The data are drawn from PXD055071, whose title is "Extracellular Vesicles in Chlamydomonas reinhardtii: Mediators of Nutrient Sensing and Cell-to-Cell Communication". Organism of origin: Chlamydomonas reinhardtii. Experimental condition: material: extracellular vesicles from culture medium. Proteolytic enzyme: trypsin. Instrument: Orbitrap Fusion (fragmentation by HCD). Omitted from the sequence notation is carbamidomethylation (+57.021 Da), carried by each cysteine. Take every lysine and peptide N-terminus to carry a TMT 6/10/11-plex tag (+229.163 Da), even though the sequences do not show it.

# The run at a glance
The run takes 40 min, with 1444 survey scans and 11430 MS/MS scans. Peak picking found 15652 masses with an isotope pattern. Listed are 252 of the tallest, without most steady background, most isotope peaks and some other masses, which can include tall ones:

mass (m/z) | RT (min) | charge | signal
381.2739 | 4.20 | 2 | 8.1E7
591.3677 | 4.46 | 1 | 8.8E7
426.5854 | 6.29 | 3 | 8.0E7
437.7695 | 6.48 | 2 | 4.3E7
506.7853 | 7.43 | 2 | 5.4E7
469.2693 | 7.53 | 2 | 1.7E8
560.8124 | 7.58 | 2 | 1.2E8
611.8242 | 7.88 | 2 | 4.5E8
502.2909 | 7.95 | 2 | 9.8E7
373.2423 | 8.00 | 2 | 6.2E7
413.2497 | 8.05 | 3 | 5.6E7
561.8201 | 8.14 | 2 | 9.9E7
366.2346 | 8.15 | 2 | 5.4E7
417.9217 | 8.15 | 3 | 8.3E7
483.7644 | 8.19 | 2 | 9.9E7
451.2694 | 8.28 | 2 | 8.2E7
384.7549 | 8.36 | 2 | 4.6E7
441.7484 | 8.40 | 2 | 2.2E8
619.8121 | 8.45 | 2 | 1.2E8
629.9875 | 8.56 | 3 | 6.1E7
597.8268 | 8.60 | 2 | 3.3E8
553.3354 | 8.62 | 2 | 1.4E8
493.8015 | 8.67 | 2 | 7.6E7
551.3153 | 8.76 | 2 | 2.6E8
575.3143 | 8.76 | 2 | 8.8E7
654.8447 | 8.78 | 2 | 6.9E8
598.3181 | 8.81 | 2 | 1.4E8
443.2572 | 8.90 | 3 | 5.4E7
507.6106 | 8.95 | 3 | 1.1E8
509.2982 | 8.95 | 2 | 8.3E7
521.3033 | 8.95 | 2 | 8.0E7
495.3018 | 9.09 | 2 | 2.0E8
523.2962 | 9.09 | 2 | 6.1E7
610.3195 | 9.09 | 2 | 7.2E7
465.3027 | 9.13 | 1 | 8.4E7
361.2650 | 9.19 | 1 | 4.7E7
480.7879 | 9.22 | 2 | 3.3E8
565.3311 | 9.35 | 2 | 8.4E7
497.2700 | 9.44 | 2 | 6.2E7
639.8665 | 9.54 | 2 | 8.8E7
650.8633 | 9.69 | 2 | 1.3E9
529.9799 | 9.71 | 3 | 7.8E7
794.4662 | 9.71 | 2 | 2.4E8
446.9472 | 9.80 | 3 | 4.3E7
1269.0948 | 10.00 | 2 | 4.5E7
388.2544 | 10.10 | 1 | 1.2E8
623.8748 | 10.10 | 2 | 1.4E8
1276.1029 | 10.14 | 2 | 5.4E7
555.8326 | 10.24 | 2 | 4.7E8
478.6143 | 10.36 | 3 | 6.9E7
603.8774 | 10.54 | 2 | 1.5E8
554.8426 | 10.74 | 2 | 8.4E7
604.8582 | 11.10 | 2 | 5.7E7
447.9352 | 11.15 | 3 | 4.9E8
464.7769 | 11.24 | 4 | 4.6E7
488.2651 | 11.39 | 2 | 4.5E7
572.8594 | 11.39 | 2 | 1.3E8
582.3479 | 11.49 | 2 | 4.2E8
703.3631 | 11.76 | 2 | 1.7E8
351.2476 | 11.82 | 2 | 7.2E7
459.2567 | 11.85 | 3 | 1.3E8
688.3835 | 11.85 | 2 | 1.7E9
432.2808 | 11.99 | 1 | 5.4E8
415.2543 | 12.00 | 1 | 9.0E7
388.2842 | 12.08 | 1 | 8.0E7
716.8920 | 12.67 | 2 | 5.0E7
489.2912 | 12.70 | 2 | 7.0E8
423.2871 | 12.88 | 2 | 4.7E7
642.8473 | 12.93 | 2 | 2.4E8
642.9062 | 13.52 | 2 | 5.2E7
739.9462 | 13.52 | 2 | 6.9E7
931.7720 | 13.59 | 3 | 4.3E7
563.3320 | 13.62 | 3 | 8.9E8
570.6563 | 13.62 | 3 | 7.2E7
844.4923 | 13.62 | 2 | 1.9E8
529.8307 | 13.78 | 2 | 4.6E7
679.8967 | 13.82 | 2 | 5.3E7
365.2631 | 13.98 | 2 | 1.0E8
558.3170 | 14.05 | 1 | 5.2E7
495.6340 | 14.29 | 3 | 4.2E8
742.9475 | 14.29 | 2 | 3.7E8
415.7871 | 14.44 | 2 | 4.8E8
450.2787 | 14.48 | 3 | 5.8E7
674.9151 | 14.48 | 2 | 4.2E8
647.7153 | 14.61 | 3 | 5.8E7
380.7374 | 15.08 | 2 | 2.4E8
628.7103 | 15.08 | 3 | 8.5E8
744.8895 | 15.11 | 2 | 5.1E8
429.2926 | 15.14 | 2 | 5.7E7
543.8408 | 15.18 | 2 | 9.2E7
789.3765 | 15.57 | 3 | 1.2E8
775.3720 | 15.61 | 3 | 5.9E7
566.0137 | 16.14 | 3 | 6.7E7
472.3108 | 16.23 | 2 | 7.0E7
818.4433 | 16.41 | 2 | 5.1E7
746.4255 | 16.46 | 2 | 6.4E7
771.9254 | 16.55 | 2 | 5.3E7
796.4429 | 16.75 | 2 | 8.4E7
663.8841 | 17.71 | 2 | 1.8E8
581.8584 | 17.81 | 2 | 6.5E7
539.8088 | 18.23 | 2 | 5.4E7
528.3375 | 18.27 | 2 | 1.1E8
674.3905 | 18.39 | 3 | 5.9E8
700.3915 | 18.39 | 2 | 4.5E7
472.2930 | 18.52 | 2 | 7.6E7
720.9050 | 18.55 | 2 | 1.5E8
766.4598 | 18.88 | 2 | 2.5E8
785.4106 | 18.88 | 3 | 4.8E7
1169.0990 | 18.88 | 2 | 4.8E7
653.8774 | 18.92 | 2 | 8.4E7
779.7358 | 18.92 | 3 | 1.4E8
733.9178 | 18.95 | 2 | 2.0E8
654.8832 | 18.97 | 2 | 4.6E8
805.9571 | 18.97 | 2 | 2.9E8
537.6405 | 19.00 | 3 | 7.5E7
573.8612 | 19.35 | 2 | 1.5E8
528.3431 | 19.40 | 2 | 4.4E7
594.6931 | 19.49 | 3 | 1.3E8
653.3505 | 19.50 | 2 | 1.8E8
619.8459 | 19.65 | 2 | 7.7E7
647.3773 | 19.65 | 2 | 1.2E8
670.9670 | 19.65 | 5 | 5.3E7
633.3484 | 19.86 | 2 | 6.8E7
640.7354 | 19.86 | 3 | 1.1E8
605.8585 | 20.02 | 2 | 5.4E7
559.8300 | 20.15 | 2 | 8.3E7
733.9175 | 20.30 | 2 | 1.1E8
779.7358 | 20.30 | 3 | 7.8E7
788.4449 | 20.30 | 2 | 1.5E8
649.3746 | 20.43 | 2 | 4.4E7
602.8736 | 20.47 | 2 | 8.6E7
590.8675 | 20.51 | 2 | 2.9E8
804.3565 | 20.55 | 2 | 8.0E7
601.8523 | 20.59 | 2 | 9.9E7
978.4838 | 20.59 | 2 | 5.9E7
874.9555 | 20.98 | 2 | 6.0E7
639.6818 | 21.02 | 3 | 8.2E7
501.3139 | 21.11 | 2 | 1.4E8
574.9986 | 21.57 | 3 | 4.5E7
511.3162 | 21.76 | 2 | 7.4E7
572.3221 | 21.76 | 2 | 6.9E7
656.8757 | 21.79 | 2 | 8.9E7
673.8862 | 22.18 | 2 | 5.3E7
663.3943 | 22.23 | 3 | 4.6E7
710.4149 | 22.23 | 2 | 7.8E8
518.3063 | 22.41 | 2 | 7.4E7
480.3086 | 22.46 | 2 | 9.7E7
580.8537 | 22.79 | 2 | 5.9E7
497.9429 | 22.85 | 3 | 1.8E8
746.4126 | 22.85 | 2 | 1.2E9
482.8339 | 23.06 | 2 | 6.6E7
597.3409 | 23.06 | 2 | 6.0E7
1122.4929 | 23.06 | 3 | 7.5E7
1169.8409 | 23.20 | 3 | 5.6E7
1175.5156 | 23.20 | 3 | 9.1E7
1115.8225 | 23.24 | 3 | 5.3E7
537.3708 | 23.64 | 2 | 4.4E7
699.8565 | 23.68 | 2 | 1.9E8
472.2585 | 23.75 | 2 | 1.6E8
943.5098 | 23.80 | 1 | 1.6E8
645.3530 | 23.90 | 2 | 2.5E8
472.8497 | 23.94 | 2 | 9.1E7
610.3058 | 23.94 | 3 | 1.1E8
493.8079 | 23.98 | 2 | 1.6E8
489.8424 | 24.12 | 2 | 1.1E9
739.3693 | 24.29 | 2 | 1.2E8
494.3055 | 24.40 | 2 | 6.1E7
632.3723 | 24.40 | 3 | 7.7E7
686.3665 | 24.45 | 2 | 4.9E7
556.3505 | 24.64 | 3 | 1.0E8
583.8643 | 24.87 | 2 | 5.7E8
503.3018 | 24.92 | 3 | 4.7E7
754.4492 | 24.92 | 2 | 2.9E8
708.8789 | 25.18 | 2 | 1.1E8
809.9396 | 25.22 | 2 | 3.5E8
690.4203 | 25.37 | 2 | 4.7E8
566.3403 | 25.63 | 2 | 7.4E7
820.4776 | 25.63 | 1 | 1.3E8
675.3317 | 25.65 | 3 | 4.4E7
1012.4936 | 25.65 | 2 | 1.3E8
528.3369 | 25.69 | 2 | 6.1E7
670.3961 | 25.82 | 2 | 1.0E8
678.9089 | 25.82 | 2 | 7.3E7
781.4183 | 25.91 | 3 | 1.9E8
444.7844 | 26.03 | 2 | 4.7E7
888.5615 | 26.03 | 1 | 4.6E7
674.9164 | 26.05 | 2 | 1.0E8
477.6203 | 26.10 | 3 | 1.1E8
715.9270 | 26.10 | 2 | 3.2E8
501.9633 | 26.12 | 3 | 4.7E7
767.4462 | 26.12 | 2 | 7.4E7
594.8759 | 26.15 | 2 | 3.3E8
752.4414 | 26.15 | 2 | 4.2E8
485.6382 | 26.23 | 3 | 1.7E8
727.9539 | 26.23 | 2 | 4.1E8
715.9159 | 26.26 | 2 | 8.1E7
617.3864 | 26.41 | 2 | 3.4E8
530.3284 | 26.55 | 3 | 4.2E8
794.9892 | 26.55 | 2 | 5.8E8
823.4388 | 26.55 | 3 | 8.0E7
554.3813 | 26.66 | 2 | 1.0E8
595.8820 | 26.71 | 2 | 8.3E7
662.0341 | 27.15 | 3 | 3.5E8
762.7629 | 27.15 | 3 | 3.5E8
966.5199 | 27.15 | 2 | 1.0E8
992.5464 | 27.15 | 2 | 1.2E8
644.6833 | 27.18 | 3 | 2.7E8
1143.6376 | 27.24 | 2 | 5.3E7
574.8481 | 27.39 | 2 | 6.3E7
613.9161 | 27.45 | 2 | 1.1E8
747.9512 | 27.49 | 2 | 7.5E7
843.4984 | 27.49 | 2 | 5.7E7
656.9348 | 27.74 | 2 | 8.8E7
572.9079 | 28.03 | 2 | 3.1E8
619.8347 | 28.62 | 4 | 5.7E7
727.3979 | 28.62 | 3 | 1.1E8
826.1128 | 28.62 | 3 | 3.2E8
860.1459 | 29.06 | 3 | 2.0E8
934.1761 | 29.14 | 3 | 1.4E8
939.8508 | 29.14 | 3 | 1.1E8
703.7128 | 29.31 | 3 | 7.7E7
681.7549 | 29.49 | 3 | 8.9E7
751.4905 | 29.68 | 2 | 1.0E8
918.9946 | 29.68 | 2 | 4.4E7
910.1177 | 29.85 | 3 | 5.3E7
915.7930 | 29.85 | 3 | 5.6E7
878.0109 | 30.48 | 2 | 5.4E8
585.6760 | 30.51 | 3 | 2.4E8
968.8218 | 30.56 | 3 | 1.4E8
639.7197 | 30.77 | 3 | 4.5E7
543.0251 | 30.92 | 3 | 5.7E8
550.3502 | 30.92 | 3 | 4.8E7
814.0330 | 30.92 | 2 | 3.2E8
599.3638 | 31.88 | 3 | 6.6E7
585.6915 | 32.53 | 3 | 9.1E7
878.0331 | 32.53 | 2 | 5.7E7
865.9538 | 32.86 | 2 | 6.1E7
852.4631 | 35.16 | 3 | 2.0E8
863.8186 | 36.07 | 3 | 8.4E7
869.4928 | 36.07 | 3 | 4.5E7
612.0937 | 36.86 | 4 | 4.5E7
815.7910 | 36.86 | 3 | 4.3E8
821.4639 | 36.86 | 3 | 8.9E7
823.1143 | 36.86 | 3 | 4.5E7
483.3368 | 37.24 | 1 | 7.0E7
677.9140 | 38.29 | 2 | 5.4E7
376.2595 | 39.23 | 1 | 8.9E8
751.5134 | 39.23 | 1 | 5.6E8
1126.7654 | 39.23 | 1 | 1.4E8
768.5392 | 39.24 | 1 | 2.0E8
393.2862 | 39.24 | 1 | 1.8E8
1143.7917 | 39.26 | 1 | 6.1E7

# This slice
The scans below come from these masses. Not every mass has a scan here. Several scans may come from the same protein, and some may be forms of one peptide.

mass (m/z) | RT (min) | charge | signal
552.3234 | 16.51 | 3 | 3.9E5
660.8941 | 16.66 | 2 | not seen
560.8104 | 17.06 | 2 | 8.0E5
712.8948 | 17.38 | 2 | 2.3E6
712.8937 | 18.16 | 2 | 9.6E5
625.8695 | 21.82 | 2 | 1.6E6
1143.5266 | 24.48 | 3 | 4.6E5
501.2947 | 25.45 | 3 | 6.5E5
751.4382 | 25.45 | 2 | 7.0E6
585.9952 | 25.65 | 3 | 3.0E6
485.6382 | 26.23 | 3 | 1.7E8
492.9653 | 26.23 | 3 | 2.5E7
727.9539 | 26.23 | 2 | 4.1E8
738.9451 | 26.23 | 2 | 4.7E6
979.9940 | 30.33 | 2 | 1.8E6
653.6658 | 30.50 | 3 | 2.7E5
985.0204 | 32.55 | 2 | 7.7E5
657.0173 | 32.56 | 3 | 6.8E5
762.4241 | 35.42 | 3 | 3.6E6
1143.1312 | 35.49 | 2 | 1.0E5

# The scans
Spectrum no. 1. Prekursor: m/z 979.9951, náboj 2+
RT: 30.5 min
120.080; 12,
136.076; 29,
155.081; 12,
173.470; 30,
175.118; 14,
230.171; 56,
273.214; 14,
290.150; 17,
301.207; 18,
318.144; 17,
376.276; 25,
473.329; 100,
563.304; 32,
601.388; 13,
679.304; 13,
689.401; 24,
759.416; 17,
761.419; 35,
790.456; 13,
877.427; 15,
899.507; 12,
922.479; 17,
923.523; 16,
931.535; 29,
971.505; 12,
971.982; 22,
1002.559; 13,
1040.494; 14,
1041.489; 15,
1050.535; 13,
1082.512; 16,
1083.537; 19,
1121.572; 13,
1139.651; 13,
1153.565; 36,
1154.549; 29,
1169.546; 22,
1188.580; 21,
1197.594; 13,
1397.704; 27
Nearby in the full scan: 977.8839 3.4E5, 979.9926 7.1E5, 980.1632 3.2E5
Labelled peaks: {"175.12": "y1", "301.21": "b1", "563.30": "b3", "877.43": "b6", "1040.49": "b7", "1169.55": "b8-18", "273.21": "a1", "120.08": "imm. F", "136.08": "imm. Y", "230.17": "whole tag", "1041.49": "b7 13C"}
Matches: {"AFDAENYFIQENLR": "high"}

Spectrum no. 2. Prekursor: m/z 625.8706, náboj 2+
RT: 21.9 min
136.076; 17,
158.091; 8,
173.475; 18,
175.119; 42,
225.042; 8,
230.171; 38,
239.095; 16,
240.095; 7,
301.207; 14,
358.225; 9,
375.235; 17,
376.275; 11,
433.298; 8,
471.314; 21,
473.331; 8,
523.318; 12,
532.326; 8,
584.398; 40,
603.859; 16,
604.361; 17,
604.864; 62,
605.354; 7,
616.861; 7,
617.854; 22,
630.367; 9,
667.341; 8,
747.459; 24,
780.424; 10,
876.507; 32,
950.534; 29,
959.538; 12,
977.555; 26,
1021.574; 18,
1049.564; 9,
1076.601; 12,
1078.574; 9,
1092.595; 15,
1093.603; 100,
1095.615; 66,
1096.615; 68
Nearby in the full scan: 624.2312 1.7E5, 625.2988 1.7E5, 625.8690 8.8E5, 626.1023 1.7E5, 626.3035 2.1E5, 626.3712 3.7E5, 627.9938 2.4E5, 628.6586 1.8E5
Labelled peaks: {"175.12": "y1", "375.24": "y3", "667.34": "y5", "780.42": "y6", "950.53": "y8", "301.21": "b1", "358.23": "b2", "471.31": "b3", "584.40": "b4", "747.46": "b5", "876.51": "b6", "977.56": "b7", "158.09": "y1-17", "959.54": "b7-18", "616.86": "precursor-18^2", "136.08": "imm. Y", "230.17": "whole tag"}
Matches: {"AGLIYETVR": "very high"}

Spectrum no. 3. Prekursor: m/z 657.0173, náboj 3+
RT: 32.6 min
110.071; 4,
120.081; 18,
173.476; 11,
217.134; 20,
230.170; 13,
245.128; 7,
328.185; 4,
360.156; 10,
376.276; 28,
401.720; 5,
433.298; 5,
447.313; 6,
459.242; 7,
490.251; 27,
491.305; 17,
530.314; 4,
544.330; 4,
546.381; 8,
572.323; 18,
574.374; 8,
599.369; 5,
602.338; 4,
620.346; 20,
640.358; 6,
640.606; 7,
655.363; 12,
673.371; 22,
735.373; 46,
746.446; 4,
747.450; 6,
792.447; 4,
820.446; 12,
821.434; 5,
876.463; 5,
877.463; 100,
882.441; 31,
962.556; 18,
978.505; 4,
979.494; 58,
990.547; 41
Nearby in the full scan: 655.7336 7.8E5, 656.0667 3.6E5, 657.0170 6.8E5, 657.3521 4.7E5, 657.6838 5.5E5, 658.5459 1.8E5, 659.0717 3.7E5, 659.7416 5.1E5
Labelled peaks: {"376.28": "y1", "491.31": "y2", "620.35": "y3", "735.37": "y4", "882.44": "y5", "979.49": "y6", "490.25": "y6^2", "459.24": "b2", "572.32": "b3", "673.37": "b4", "820.45": "b5", "877.46": "b6", "990.55": "b7", "602.34": "y3-18", "655.36": "b4-18", "544.33": "a3", "792.45": "a5", "962.56": "a7", "217.13": "int PF-28", "245.13": "int PF", "360.16": "int PFD", "120.08": "imm. F", "230.17": "whole tag"}
Matches: {"DNITFGLPFDEDK": "very high"}

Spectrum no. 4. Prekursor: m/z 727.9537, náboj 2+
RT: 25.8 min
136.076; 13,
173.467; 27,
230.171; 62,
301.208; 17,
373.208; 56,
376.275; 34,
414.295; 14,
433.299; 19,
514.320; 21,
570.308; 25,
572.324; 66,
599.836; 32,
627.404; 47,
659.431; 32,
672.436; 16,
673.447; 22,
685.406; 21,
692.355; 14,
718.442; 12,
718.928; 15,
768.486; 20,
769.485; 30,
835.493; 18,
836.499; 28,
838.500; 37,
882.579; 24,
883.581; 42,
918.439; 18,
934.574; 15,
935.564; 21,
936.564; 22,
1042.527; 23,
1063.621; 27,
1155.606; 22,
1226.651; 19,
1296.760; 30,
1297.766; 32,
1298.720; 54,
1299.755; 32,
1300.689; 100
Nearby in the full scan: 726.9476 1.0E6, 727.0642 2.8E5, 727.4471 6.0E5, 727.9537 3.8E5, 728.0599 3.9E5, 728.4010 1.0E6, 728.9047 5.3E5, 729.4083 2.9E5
Labelled peaks: {"376.28": "y1", "673.45": "y4", "883.58": "y6", "572.32": "b3", "685.41": "b4", "230.17": "whole tag"}
Matches: {"LNDLPSPIK": "high"}

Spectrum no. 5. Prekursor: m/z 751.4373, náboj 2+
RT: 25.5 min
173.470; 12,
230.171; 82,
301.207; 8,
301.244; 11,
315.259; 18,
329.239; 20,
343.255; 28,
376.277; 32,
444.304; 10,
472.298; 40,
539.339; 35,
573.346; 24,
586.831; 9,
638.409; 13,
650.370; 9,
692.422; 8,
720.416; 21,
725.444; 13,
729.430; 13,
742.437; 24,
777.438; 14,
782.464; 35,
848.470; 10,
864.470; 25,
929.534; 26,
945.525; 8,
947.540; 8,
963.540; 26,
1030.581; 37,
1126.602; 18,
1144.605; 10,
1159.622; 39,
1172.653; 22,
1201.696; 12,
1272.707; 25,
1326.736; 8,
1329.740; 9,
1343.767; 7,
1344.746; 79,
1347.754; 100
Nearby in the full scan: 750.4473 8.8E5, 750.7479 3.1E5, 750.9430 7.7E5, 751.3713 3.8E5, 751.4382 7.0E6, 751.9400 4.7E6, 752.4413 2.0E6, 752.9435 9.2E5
Labelled peaks: {"376.28": "y1", "539.34": "y2", "638.41": "y3", "725.44": "y4", "782.46": "y5", "929.53": "y6", "1030.58": "y7", "1159.62": "y8", "343.26": "b1", "472.30": "b2", "573.35": "b3", "720.42": "b4", "777.44": "b5", "864.47": "b6", "963.54": "b7", "1126.60": "b8", "945.53": "b7-18", "315.26": "a1", "444.30": "a2", "692.42": "a4", "742.44": "precursor-18^2", "230.17": "whole tag"}
Matches: {"LETFGSVYK": "very high"}

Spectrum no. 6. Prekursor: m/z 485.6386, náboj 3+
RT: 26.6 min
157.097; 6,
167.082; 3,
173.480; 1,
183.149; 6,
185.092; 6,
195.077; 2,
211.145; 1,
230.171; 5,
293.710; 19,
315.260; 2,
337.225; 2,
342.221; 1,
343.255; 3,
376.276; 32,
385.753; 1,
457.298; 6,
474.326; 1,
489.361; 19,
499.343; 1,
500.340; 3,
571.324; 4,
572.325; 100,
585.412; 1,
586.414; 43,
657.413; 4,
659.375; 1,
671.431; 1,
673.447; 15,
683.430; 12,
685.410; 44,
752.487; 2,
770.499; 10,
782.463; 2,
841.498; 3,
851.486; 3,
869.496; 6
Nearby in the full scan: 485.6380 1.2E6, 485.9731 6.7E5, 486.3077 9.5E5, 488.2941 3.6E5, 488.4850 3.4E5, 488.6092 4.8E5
The same neutral mass as scan 4, in a different charge state. Recurring here: that scan's b3, b4, y1 and y4.
Labelled peaks: {"376.28": "y1", "489.36": "y2", "586.41": "y3", "293.71": "y3^2", "673.45": "y4", "337.23": "y4^2", "770.50": "y5", "385.75": "y5^2", "343.26": "b1", "457.30": "b2", "572.33": "b3", "685.41": "b4", "782.46": "b5", "869.50": "b6", "752.49": "y5-18", "851.49": "b6-18", "315.26": "a1", "657.41": "a4", "841.50": "a6", "157.10": "int PS-28", "167.08": "int PS-18", "183.15": "int LP-28", "185.09": "int PS", "211.15": "int LP", "230.17": "whole tag"}
Matches: {"LNDLPSPIK": "very high"}

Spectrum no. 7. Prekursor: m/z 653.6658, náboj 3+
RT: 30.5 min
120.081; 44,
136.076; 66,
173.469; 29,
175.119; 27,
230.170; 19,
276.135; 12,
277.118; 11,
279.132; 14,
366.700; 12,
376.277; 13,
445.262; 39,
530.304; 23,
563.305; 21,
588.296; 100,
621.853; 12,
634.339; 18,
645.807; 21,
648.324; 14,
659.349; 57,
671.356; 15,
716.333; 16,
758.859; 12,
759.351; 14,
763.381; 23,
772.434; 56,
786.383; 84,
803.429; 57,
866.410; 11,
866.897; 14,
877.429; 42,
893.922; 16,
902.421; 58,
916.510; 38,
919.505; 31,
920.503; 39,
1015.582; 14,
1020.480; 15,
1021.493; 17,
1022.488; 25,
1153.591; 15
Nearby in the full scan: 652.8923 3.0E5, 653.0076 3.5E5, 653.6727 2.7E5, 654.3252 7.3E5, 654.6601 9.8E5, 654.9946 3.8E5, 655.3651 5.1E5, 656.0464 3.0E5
The same neutral mass as scan 1, at another charge and at about the same time. The peaks in common include scan 1's b3, b6 and y1.
Labelled peaks: {"175.12": "y1", "659.35": "y5", "772.43": "y6", "919.51": "y7", "563.31": "b3", "634.34": "b4", "763.38": "b5", "877.43": "b6", "1022.49": "b7-18", "120.08": "imm. F", "136.08": "imm. Y", "230.17": "whole tag"}
Matches: {"AFDAENYFIQENLR": "very high"}

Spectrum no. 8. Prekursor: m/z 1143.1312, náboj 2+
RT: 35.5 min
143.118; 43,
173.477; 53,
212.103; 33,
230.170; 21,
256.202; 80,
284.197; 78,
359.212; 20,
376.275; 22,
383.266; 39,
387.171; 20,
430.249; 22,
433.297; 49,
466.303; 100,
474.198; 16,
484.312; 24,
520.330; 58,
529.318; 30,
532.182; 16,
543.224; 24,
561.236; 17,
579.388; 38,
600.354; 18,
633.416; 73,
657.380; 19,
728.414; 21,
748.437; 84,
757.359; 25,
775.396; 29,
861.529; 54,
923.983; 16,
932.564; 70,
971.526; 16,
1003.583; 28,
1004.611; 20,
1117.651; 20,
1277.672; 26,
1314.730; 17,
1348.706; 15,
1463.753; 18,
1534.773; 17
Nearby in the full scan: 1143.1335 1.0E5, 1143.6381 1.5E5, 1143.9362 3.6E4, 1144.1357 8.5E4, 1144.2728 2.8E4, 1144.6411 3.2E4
Labelled peaks: {"775.40": "y7", "1314.73": "y12", "359.21": "b1", "430.25": "b2", "529.32": "b3", "600.35": "b4", "657.38": "b5", "728.41": "b6", "971.53": "b9", "230.17": "whole tag"}
Matches: {"EAVAGAATALVVLDEEGTALR": "high"}

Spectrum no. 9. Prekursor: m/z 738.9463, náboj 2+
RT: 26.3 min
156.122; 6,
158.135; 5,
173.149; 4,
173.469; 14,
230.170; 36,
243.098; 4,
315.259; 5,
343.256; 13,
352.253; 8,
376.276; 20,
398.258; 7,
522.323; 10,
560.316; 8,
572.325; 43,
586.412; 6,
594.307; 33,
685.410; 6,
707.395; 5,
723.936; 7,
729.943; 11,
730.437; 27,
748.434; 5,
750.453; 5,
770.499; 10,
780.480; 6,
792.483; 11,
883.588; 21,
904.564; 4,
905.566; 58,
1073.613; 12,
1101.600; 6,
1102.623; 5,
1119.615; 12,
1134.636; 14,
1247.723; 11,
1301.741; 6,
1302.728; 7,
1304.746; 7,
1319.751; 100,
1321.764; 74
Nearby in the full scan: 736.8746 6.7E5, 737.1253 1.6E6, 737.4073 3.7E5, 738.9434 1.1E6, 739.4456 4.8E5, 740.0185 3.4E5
Compared with scan 6, this peptide measures about 21.98 Da heavier. Recurring here: that scan's b1, y1, y3 and y5. Moved by the same mass: scan 6's b3 to 594.31, b4 to 707.40.
Labelled peaks: {"376.28": "y1", "586.41": "y3", "770.50": "y5", "883.59": "y6", "1134.64": "y8", "343.26": "b1", "594.31": "b3", "707.40": "b4", "315.26": "a1", "729.94": "precursor-18^2", "730.44": "precursor-17^2", "230.17": "whole tag"}
Matches: {"LNDLPSPIK with a sodium ion in place of a proton (+21.982 Da) (unlocalised)": "high"}

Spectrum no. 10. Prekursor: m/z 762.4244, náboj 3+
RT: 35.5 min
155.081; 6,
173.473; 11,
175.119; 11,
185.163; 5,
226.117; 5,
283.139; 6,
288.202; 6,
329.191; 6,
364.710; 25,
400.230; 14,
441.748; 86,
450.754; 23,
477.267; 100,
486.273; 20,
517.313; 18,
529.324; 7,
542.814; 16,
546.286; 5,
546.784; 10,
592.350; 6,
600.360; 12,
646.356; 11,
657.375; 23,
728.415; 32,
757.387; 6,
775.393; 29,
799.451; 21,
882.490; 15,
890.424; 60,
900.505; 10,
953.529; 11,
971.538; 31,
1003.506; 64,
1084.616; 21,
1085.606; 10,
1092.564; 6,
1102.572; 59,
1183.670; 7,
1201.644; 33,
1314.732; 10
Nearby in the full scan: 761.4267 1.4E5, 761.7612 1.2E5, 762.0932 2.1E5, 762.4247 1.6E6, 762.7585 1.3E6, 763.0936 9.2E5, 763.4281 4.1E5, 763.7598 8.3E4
Same neutral mass as scan 8, in a different charge state and at about the same time. Shared peaks include scan 8's b3, b4, b5, b6, b9, y7 and y12.
Labelled peaks: {"175.12": "y1", "288.20": "y2", "517.31": "y5", "646.36": "y6", "775.39": "y7", "890.42": "y8", "1003.51": "y9", "1102.57": "y10", "1201.64": "y11", "1314.73": "y12", "529.32": "b3", "600.36": "b4", "657.38": "b5", "728.42": "b6", "799.45": "b7", "900.51": "b8", "971.54": "b9", "1084.62": "b10", "1183.67": "b11", "757.39": "y7-18", "882.49": "b8-18", "953.53": "b9-18"}
Matches: {"EAVAGAATALVVLDEEGTALR": "very high"}

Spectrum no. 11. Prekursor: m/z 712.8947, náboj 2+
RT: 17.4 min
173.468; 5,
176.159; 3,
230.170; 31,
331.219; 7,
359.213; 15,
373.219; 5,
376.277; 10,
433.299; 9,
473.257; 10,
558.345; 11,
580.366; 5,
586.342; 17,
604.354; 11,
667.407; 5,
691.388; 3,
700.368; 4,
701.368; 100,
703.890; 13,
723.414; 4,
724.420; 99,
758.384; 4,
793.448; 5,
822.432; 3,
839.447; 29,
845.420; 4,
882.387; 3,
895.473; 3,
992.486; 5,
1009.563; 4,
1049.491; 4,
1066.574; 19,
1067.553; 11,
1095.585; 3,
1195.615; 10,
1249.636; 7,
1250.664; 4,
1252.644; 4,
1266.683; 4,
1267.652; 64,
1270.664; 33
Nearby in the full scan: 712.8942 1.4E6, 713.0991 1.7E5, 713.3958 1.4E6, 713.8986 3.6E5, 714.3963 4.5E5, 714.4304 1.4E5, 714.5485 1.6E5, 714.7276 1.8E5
Labelled peaks: {"376.28": "y1", "433.30": "y2", "580.37": "y3", "724.42": "y5", "839.45": "y6", "1066.57": "y9", "359.21": "b1", "473.26": "b3", "586.34": "b4", "701.37": "b5", "758.38": "b6", "845.42": "b7", "992.49": "b8", "331.22": "a1", "558.35": "a4", "703.89": "precursor-18^2", "230.17": "whole tag"}
Matches: {"EGGLN[Deamidated]GSFGK": "very high"}

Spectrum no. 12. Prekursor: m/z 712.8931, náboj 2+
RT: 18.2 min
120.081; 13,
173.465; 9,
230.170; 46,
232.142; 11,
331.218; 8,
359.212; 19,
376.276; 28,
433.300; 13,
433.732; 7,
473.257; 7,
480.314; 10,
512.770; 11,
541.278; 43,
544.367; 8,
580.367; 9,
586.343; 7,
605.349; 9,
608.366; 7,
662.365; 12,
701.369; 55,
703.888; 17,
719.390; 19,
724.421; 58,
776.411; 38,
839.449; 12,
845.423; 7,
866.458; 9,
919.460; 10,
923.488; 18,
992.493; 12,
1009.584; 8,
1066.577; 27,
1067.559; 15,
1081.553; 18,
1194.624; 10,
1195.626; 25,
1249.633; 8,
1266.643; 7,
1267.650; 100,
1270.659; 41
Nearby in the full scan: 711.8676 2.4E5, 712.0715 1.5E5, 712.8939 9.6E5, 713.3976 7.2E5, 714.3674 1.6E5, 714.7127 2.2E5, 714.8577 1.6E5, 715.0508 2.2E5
The same precursor as scan 11. The peaks in common include that scan's b7, b8, y1, y2, y3, y5, y6 and y9.
Labelled peaks: {"376.28": "y1", "433.30": "y2", "580.37": "y3", "724.42": "y5", "839.45": "y6", "1066.58": "y9", "359.21": "b1", "473.26": "b3", "586.34": "b4", "701.37": "b5", "845.42": "b7", "992.49": "b8", "331.22": "a1", "703.89": "precursor-18^2", "120.08": "imm. F", "230.17": "whole tag"}
Matches: {"EGGLN[Deamidated]GSFGK": "very high"}

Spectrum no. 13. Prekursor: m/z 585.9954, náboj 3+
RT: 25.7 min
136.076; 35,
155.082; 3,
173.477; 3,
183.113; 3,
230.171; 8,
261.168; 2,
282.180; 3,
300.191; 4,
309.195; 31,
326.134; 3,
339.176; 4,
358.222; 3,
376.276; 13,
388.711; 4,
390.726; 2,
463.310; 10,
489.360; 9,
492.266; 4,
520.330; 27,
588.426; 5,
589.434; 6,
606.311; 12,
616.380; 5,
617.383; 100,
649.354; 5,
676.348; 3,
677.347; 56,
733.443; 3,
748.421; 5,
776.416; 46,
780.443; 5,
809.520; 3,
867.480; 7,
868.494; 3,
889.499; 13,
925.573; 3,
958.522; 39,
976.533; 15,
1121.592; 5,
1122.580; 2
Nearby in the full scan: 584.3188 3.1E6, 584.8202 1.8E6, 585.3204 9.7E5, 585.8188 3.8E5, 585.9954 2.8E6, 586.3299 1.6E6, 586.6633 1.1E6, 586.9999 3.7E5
Labelled peaks: {"376.28": "y1", "463.31": "y2", "520.33": "y3", "617.38": "y4", "309.20": "y4^2", "780.44": "y5", "390.73": "y5^2", "867.48": "y6", "492.27": "b2", "606.31": "b3", "677.35": "b4", "776.42": "b5", "889.50": "b6", "976.53": "b7", "300.19": "y4-18^2", "958.52": "b7-18", "1121.59": "b8-18", "649.35": "a4", "748.42": "a5", "155.08": "int PG", "136.08": "imm. Y", "230.17": "whole tag"}
Matches: {"FDNAVLSYPGSK": "very high"}

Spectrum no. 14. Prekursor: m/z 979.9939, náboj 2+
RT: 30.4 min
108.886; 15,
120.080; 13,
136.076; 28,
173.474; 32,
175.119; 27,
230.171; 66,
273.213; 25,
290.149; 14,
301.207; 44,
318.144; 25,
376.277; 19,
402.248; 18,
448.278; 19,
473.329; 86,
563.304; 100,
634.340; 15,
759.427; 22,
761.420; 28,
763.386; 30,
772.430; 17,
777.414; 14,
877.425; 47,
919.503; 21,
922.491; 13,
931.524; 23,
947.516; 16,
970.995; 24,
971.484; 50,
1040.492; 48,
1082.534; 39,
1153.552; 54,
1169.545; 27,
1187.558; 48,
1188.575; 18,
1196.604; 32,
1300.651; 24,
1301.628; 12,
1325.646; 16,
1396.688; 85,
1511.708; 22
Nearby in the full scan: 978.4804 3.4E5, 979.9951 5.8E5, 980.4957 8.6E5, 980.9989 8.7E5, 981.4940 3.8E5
Same neutral mass as scan 7, in a different charge state and at about the same time. Recurring here: that scan's b3, b4, b5, b6, y1, y6 and y7.
Labelled peaks: {"175.12": "y1", "402.25": "y3", "772.43": "y6", "919.50": "y7", "1196.60": "y9", "1325.65": "y10", "1396.69": "y11", "1511.71": "y12", "301.21": "b1", "448.28": "b2", "563.30": "b3", "634.34": "b4", "763.39": "b5", "877.43": "b6", "1040.49": "b7", "1187.56": "b8", "1300.65": "b9", "1169.55": "b8-18", "273.21": "a1", "971.00": "precursor-18^2", "971.48": "precursor-17^2", "120.08": "imm. F", "136.08": "imm. Y", "230.17": "whole tag"}
Matches: {"AFDAENYFIQENLR": "very high"}

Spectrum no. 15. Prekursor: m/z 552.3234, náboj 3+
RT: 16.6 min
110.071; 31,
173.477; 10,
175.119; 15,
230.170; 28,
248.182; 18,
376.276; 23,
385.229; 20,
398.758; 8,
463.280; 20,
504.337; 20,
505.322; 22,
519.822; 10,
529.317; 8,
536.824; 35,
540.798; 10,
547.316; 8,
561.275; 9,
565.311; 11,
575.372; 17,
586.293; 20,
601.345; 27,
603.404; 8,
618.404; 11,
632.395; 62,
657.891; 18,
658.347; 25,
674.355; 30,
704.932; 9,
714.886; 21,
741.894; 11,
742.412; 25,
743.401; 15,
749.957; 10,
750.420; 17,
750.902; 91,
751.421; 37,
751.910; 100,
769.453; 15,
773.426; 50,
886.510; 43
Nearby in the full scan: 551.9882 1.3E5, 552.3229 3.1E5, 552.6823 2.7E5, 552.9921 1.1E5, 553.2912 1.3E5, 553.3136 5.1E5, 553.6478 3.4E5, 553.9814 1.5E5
Labelled peaks: {"376.28": "y1", "504.34": "y3", "575.37": "y4", "632.40": "y5", "769.45": "y6", "385.23": "y6^2", "561.28": "b3", "674.36": "b4", "773.43": "b5", "886.51": "b6", "540.80": "b8^2", "110.07": "imm. H", "230.17": "whole tag"}
Matches: {"DDTIVLHGAGAK": "very high"}

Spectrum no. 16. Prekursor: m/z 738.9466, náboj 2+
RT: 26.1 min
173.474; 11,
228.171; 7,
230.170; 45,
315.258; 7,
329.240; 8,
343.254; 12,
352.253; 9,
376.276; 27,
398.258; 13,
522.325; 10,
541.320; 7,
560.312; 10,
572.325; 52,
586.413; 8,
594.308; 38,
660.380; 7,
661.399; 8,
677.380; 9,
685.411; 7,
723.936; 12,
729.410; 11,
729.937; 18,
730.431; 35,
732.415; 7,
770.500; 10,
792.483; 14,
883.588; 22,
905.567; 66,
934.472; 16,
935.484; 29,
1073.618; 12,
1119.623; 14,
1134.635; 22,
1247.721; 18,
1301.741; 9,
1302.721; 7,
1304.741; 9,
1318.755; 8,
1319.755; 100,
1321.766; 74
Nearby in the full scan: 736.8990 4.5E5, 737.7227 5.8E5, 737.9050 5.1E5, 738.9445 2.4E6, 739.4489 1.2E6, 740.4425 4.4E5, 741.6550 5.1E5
The same precursor as scan 9 and at about the same time. The peaks in common include scan 9's b1, b3, y1, y3, y5, y6 and y8.
Labelled peaks: {"376.28": "y1", "586.41": "y3", "770.50": "y5", "883.59": "y6", "1134.64": "y8", "343.25": "b1", "594.31": "b3", "315.26": "a1", "729.94": "precursor-18^2", "730.43": "precursor-17^2", "230.17": "whole tag"}
Matches: {"LNDLPSPIK with a sodium ion in place of a proton (+21.982 Da); the site is not settled": "high"}

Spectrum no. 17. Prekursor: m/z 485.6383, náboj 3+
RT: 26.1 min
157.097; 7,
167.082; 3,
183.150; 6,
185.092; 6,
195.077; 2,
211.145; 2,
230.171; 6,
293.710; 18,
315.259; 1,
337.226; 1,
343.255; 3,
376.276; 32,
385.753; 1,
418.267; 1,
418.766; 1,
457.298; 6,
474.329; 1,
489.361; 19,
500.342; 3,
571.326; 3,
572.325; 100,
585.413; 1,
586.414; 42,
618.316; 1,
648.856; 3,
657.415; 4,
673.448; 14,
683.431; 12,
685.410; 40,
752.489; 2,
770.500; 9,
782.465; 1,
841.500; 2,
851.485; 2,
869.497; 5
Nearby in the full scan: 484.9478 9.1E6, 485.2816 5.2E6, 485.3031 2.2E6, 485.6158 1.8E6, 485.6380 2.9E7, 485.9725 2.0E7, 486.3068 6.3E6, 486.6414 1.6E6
The same neutral mass as scan 4, at another charge and at about the same time. The peaks in common include that scan's b3, b4, y1 and y4.
Labelled peaks: {"376.28": "y1", "489.36": "y2", "586.41": "y3", "293.71": "y3^2", "673.45": "y4", "337.23": "y4^2", "770.50": "y5", "385.75": "y5^2", "343.26": "b1", "457.30": "b2", "572.33": "b3", "685.41": "b4", "782.47": "b5", "869.50": "b6", "752.49": "y5-18", "851.49": "b6-18", "315.26": "a1", "657.42": "a4", "841.50": "a6", "157.10": "int PS-28", "167.08": "int PS-18", "183.15": "int LP-28", "185.09": "int PS", "211.15": "int LP", "230.17": "whole tag"}
Matches: {"LNDLPSPIK": "very high"}

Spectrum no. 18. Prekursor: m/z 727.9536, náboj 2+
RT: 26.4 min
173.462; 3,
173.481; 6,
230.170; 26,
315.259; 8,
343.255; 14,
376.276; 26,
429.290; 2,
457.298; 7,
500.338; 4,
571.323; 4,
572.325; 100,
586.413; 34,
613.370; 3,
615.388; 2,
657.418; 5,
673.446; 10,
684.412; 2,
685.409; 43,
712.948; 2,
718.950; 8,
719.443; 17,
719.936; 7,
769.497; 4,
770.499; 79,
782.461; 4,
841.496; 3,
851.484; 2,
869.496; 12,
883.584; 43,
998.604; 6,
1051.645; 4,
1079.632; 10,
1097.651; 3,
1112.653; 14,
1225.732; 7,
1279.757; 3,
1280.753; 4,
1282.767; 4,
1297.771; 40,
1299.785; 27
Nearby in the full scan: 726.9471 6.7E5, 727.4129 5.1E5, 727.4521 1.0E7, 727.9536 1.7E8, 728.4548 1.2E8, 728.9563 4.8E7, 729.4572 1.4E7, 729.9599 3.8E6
The same precursor as scan 4. The peaks in common include scan 4's b3, b4, y1, y4 and y6.
Labelled peaks: {"376.28": "y1", "586.41": "y3", "673.45": "y4", "770.50": "y5", "883.58": "y6", "998.60": "y7", "1112.65": "y8", "343.26": "b1", "457.30": "b2", "572.33": "b3", "685.41": "b4", "782.46": "b5", "869.50": "b6", "1079.63": "b8", "851.48": "b6-18", "315.26": "a1", "657.42": "a4", "841.50": "a6", "718.95": "precursor-18^2", "719.44": "precursor-17^2", "230.17": "whole tag"}
Matches: {"LNDLPSPIK": "very high"}

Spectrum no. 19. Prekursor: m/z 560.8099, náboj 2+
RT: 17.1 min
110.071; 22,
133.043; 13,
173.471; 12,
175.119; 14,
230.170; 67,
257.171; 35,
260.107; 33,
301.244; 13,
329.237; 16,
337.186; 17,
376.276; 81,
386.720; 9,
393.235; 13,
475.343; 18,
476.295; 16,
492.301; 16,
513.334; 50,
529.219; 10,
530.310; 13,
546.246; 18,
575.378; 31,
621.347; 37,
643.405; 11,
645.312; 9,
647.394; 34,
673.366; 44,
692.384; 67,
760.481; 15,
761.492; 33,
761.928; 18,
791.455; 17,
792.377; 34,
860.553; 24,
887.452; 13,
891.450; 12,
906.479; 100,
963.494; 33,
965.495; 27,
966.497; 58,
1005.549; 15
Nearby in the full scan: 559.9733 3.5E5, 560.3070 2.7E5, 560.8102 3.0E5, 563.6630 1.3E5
Labelled peaks: {"175.12": "y1", "546.25": "y5", "645.31": "y6", "792.38": "y7", "329.24": "b1", "575.38": "b3", "529.22": "y5-17", "301.24": "a1", "133.04": "imm. C(cam)", "230.17": "whole tag"}
Matches: {"VFVPGCGR": "moderate"}
Another precursor seems to contribute: YVEAVDVCHK, 3+, precursor 559.97. Ions: y1 376.28, b2 492.30, y2 513.33, b3 621.35, y3 673.37, b4 692.38, b6 906.48, b7 1005.55

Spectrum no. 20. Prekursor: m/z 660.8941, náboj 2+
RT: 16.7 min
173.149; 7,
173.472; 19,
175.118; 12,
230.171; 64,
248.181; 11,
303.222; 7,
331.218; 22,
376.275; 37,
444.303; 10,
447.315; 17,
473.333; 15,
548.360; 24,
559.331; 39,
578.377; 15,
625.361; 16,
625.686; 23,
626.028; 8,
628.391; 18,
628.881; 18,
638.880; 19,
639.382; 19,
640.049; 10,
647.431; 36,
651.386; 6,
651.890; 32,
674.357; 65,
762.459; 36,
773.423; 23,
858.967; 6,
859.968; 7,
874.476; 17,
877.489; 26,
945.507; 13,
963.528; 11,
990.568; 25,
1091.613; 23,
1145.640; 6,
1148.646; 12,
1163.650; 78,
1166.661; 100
Labelled peaks: {"376.28": "y1", "447.32": "y2", "548.36": "y3", "647.43": "y4", "762.46": "y5", "877.49": "y6", "990.57": "y7", "331.22": "b1", "444.30": "b2", "559.33": "b3", "674.36": "b4", "773.42": "b5", "874.48": "b6", "945.51": "b7", "303.22": "a1", "651.89": "precursor-18^2", "230.17": "whole tag"}
Matches: {"TLDDVTAK": "very high"}

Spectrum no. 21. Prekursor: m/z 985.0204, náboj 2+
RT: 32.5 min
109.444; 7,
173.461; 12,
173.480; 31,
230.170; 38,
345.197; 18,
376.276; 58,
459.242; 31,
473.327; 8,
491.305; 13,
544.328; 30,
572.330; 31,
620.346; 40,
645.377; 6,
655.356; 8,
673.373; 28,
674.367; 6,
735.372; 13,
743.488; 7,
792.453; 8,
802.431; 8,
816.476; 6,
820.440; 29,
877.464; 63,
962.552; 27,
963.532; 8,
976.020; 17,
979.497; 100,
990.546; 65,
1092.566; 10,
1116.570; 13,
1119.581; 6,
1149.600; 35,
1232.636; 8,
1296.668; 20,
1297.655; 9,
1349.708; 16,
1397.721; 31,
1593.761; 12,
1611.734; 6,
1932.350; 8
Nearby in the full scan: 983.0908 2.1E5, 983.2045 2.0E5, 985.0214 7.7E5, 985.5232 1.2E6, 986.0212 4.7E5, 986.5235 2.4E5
Same neutral mass as scan 3, at another charge and at about the same time. Recurring here: scan 3's b5, b6, b7, y1, y2, y3, y4 and y6.
Labelled peaks: {"376.28": "y1", "491.31": "y2", "620.35": "y3", "735.37": "y4", "979.50": "y6", "1092.57": "y7", "1149.60": "y8", "1296.67": "y9", "1397.72": "y10", "345.20": "b1", "459.24": "b2", "572.33": "b3", "673.37": "b4", "820.44": "b5", "877.46": "b6", "990.55": "b7", "1349.71": "b10", "1593.76": "b12", "655.36": "b4-18", "802.43": "b5-18", "544.33": "a3", "645.38": "a4", "962.55": "a7", "976.02": "precursor-18^2", "230.17": "whole tag"}
Matches: {"DNITFGLPFDEDK": "very high"}

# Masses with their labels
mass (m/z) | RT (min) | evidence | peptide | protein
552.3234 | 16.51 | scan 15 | DDTIVLHGAGAK | cpn60C
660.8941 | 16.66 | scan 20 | TLDDVTAK | cpn60C
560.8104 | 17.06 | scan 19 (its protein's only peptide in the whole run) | VFVPGCGR (uncertain) | Thiol methyltransferase 2 (A0A2K3DTR3), if the peptide is right (rests on one peptide)
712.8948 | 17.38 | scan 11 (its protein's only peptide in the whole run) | EGGLN[Deamidated]GSFGK | Uncharacterized protein (A8IT48) (rests on one peptide)
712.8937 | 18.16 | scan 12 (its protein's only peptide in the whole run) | EGGLN[Deamidated]GSFGK | Uncharacterized protein (A8IT48) (rests on one peptide)
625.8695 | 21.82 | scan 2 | AGLIYETVR | Hydroxyproline-rich cell wall protein (A0A2K3CSG2)
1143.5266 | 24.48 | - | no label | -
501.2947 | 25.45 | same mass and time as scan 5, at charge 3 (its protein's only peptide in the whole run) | LETFGSVYK | 40S ribosomal protein S7 (A8JGI9) (rests on one peptide)
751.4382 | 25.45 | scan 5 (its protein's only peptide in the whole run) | LETFGSVYK | 40S ribosomal protein S7 (A8JGI9) (rests on one peptide)
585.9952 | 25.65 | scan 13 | FDNAVLSYPGSK | CrMRP2
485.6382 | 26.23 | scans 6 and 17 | LNDLPSPIK | Hydroxyproline-rich cell wall protein (A0A2K3CSG2)
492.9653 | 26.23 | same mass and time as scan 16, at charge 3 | LNDLPSPIK, carrying a sodium ion in place of a proton (+21.982 Da) at an undetermined site | Hydroxyproline-rich cell wall protein (A0A2K3CSG2)
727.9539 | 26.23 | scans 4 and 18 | LNDLPSPIK | Hydroxyproline-rich cell wall protein (A0A2K3CSG2)
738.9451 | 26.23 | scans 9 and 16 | LNDLPSPIK with a sodium ion in place of a proton (+21.982 Da) (unlocalised) | Hydroxyproline-rich cell wall protein (A0A2K3CSG2)
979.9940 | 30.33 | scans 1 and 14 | AFDAENYFIQENLR | CrMRP2
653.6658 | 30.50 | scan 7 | AFDAENYFIQENLR | CrMRP2
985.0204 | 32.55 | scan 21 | DNITFGLPFDEDK | CrMRP2
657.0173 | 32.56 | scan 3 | DNITFGLPFDEDK | CrMRP2
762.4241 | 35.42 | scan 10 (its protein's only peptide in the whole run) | EAVAGAATALVVLDEEGTALR | Uncharacterized protein (A0A2K3D212) (rests on one peptide)
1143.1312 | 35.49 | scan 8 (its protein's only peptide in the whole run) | EAVAGAATALVVLDEEGTALR | Uncharacterized protein (A0A2K3D212) (rests on one peptide)

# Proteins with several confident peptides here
- Scans 1, 3, 7, 13, 14 and 21: 3 peptides of Putative ABC transporter (CrMRP2, Q50JT7). These scans cover residues 422-433, 501-513 and 996-1009 of its 1416 residues.
- Scans 2, 4, 6, 9, 16, 17 and 18: 2 peptides of Hydroxyproline-rich cell wall protein (CHLRE_16g693500v5, A0A2K3CSG2). These scans cover residues 42-50 and 154-162 of its 421 residues.
- Scans 15 and 20: 2 peptides of Mitochondrial chaperonin 60 (cpn60C, I2FKQ9). These scans cover residues 355-366 and 452-459 of its 571 residues.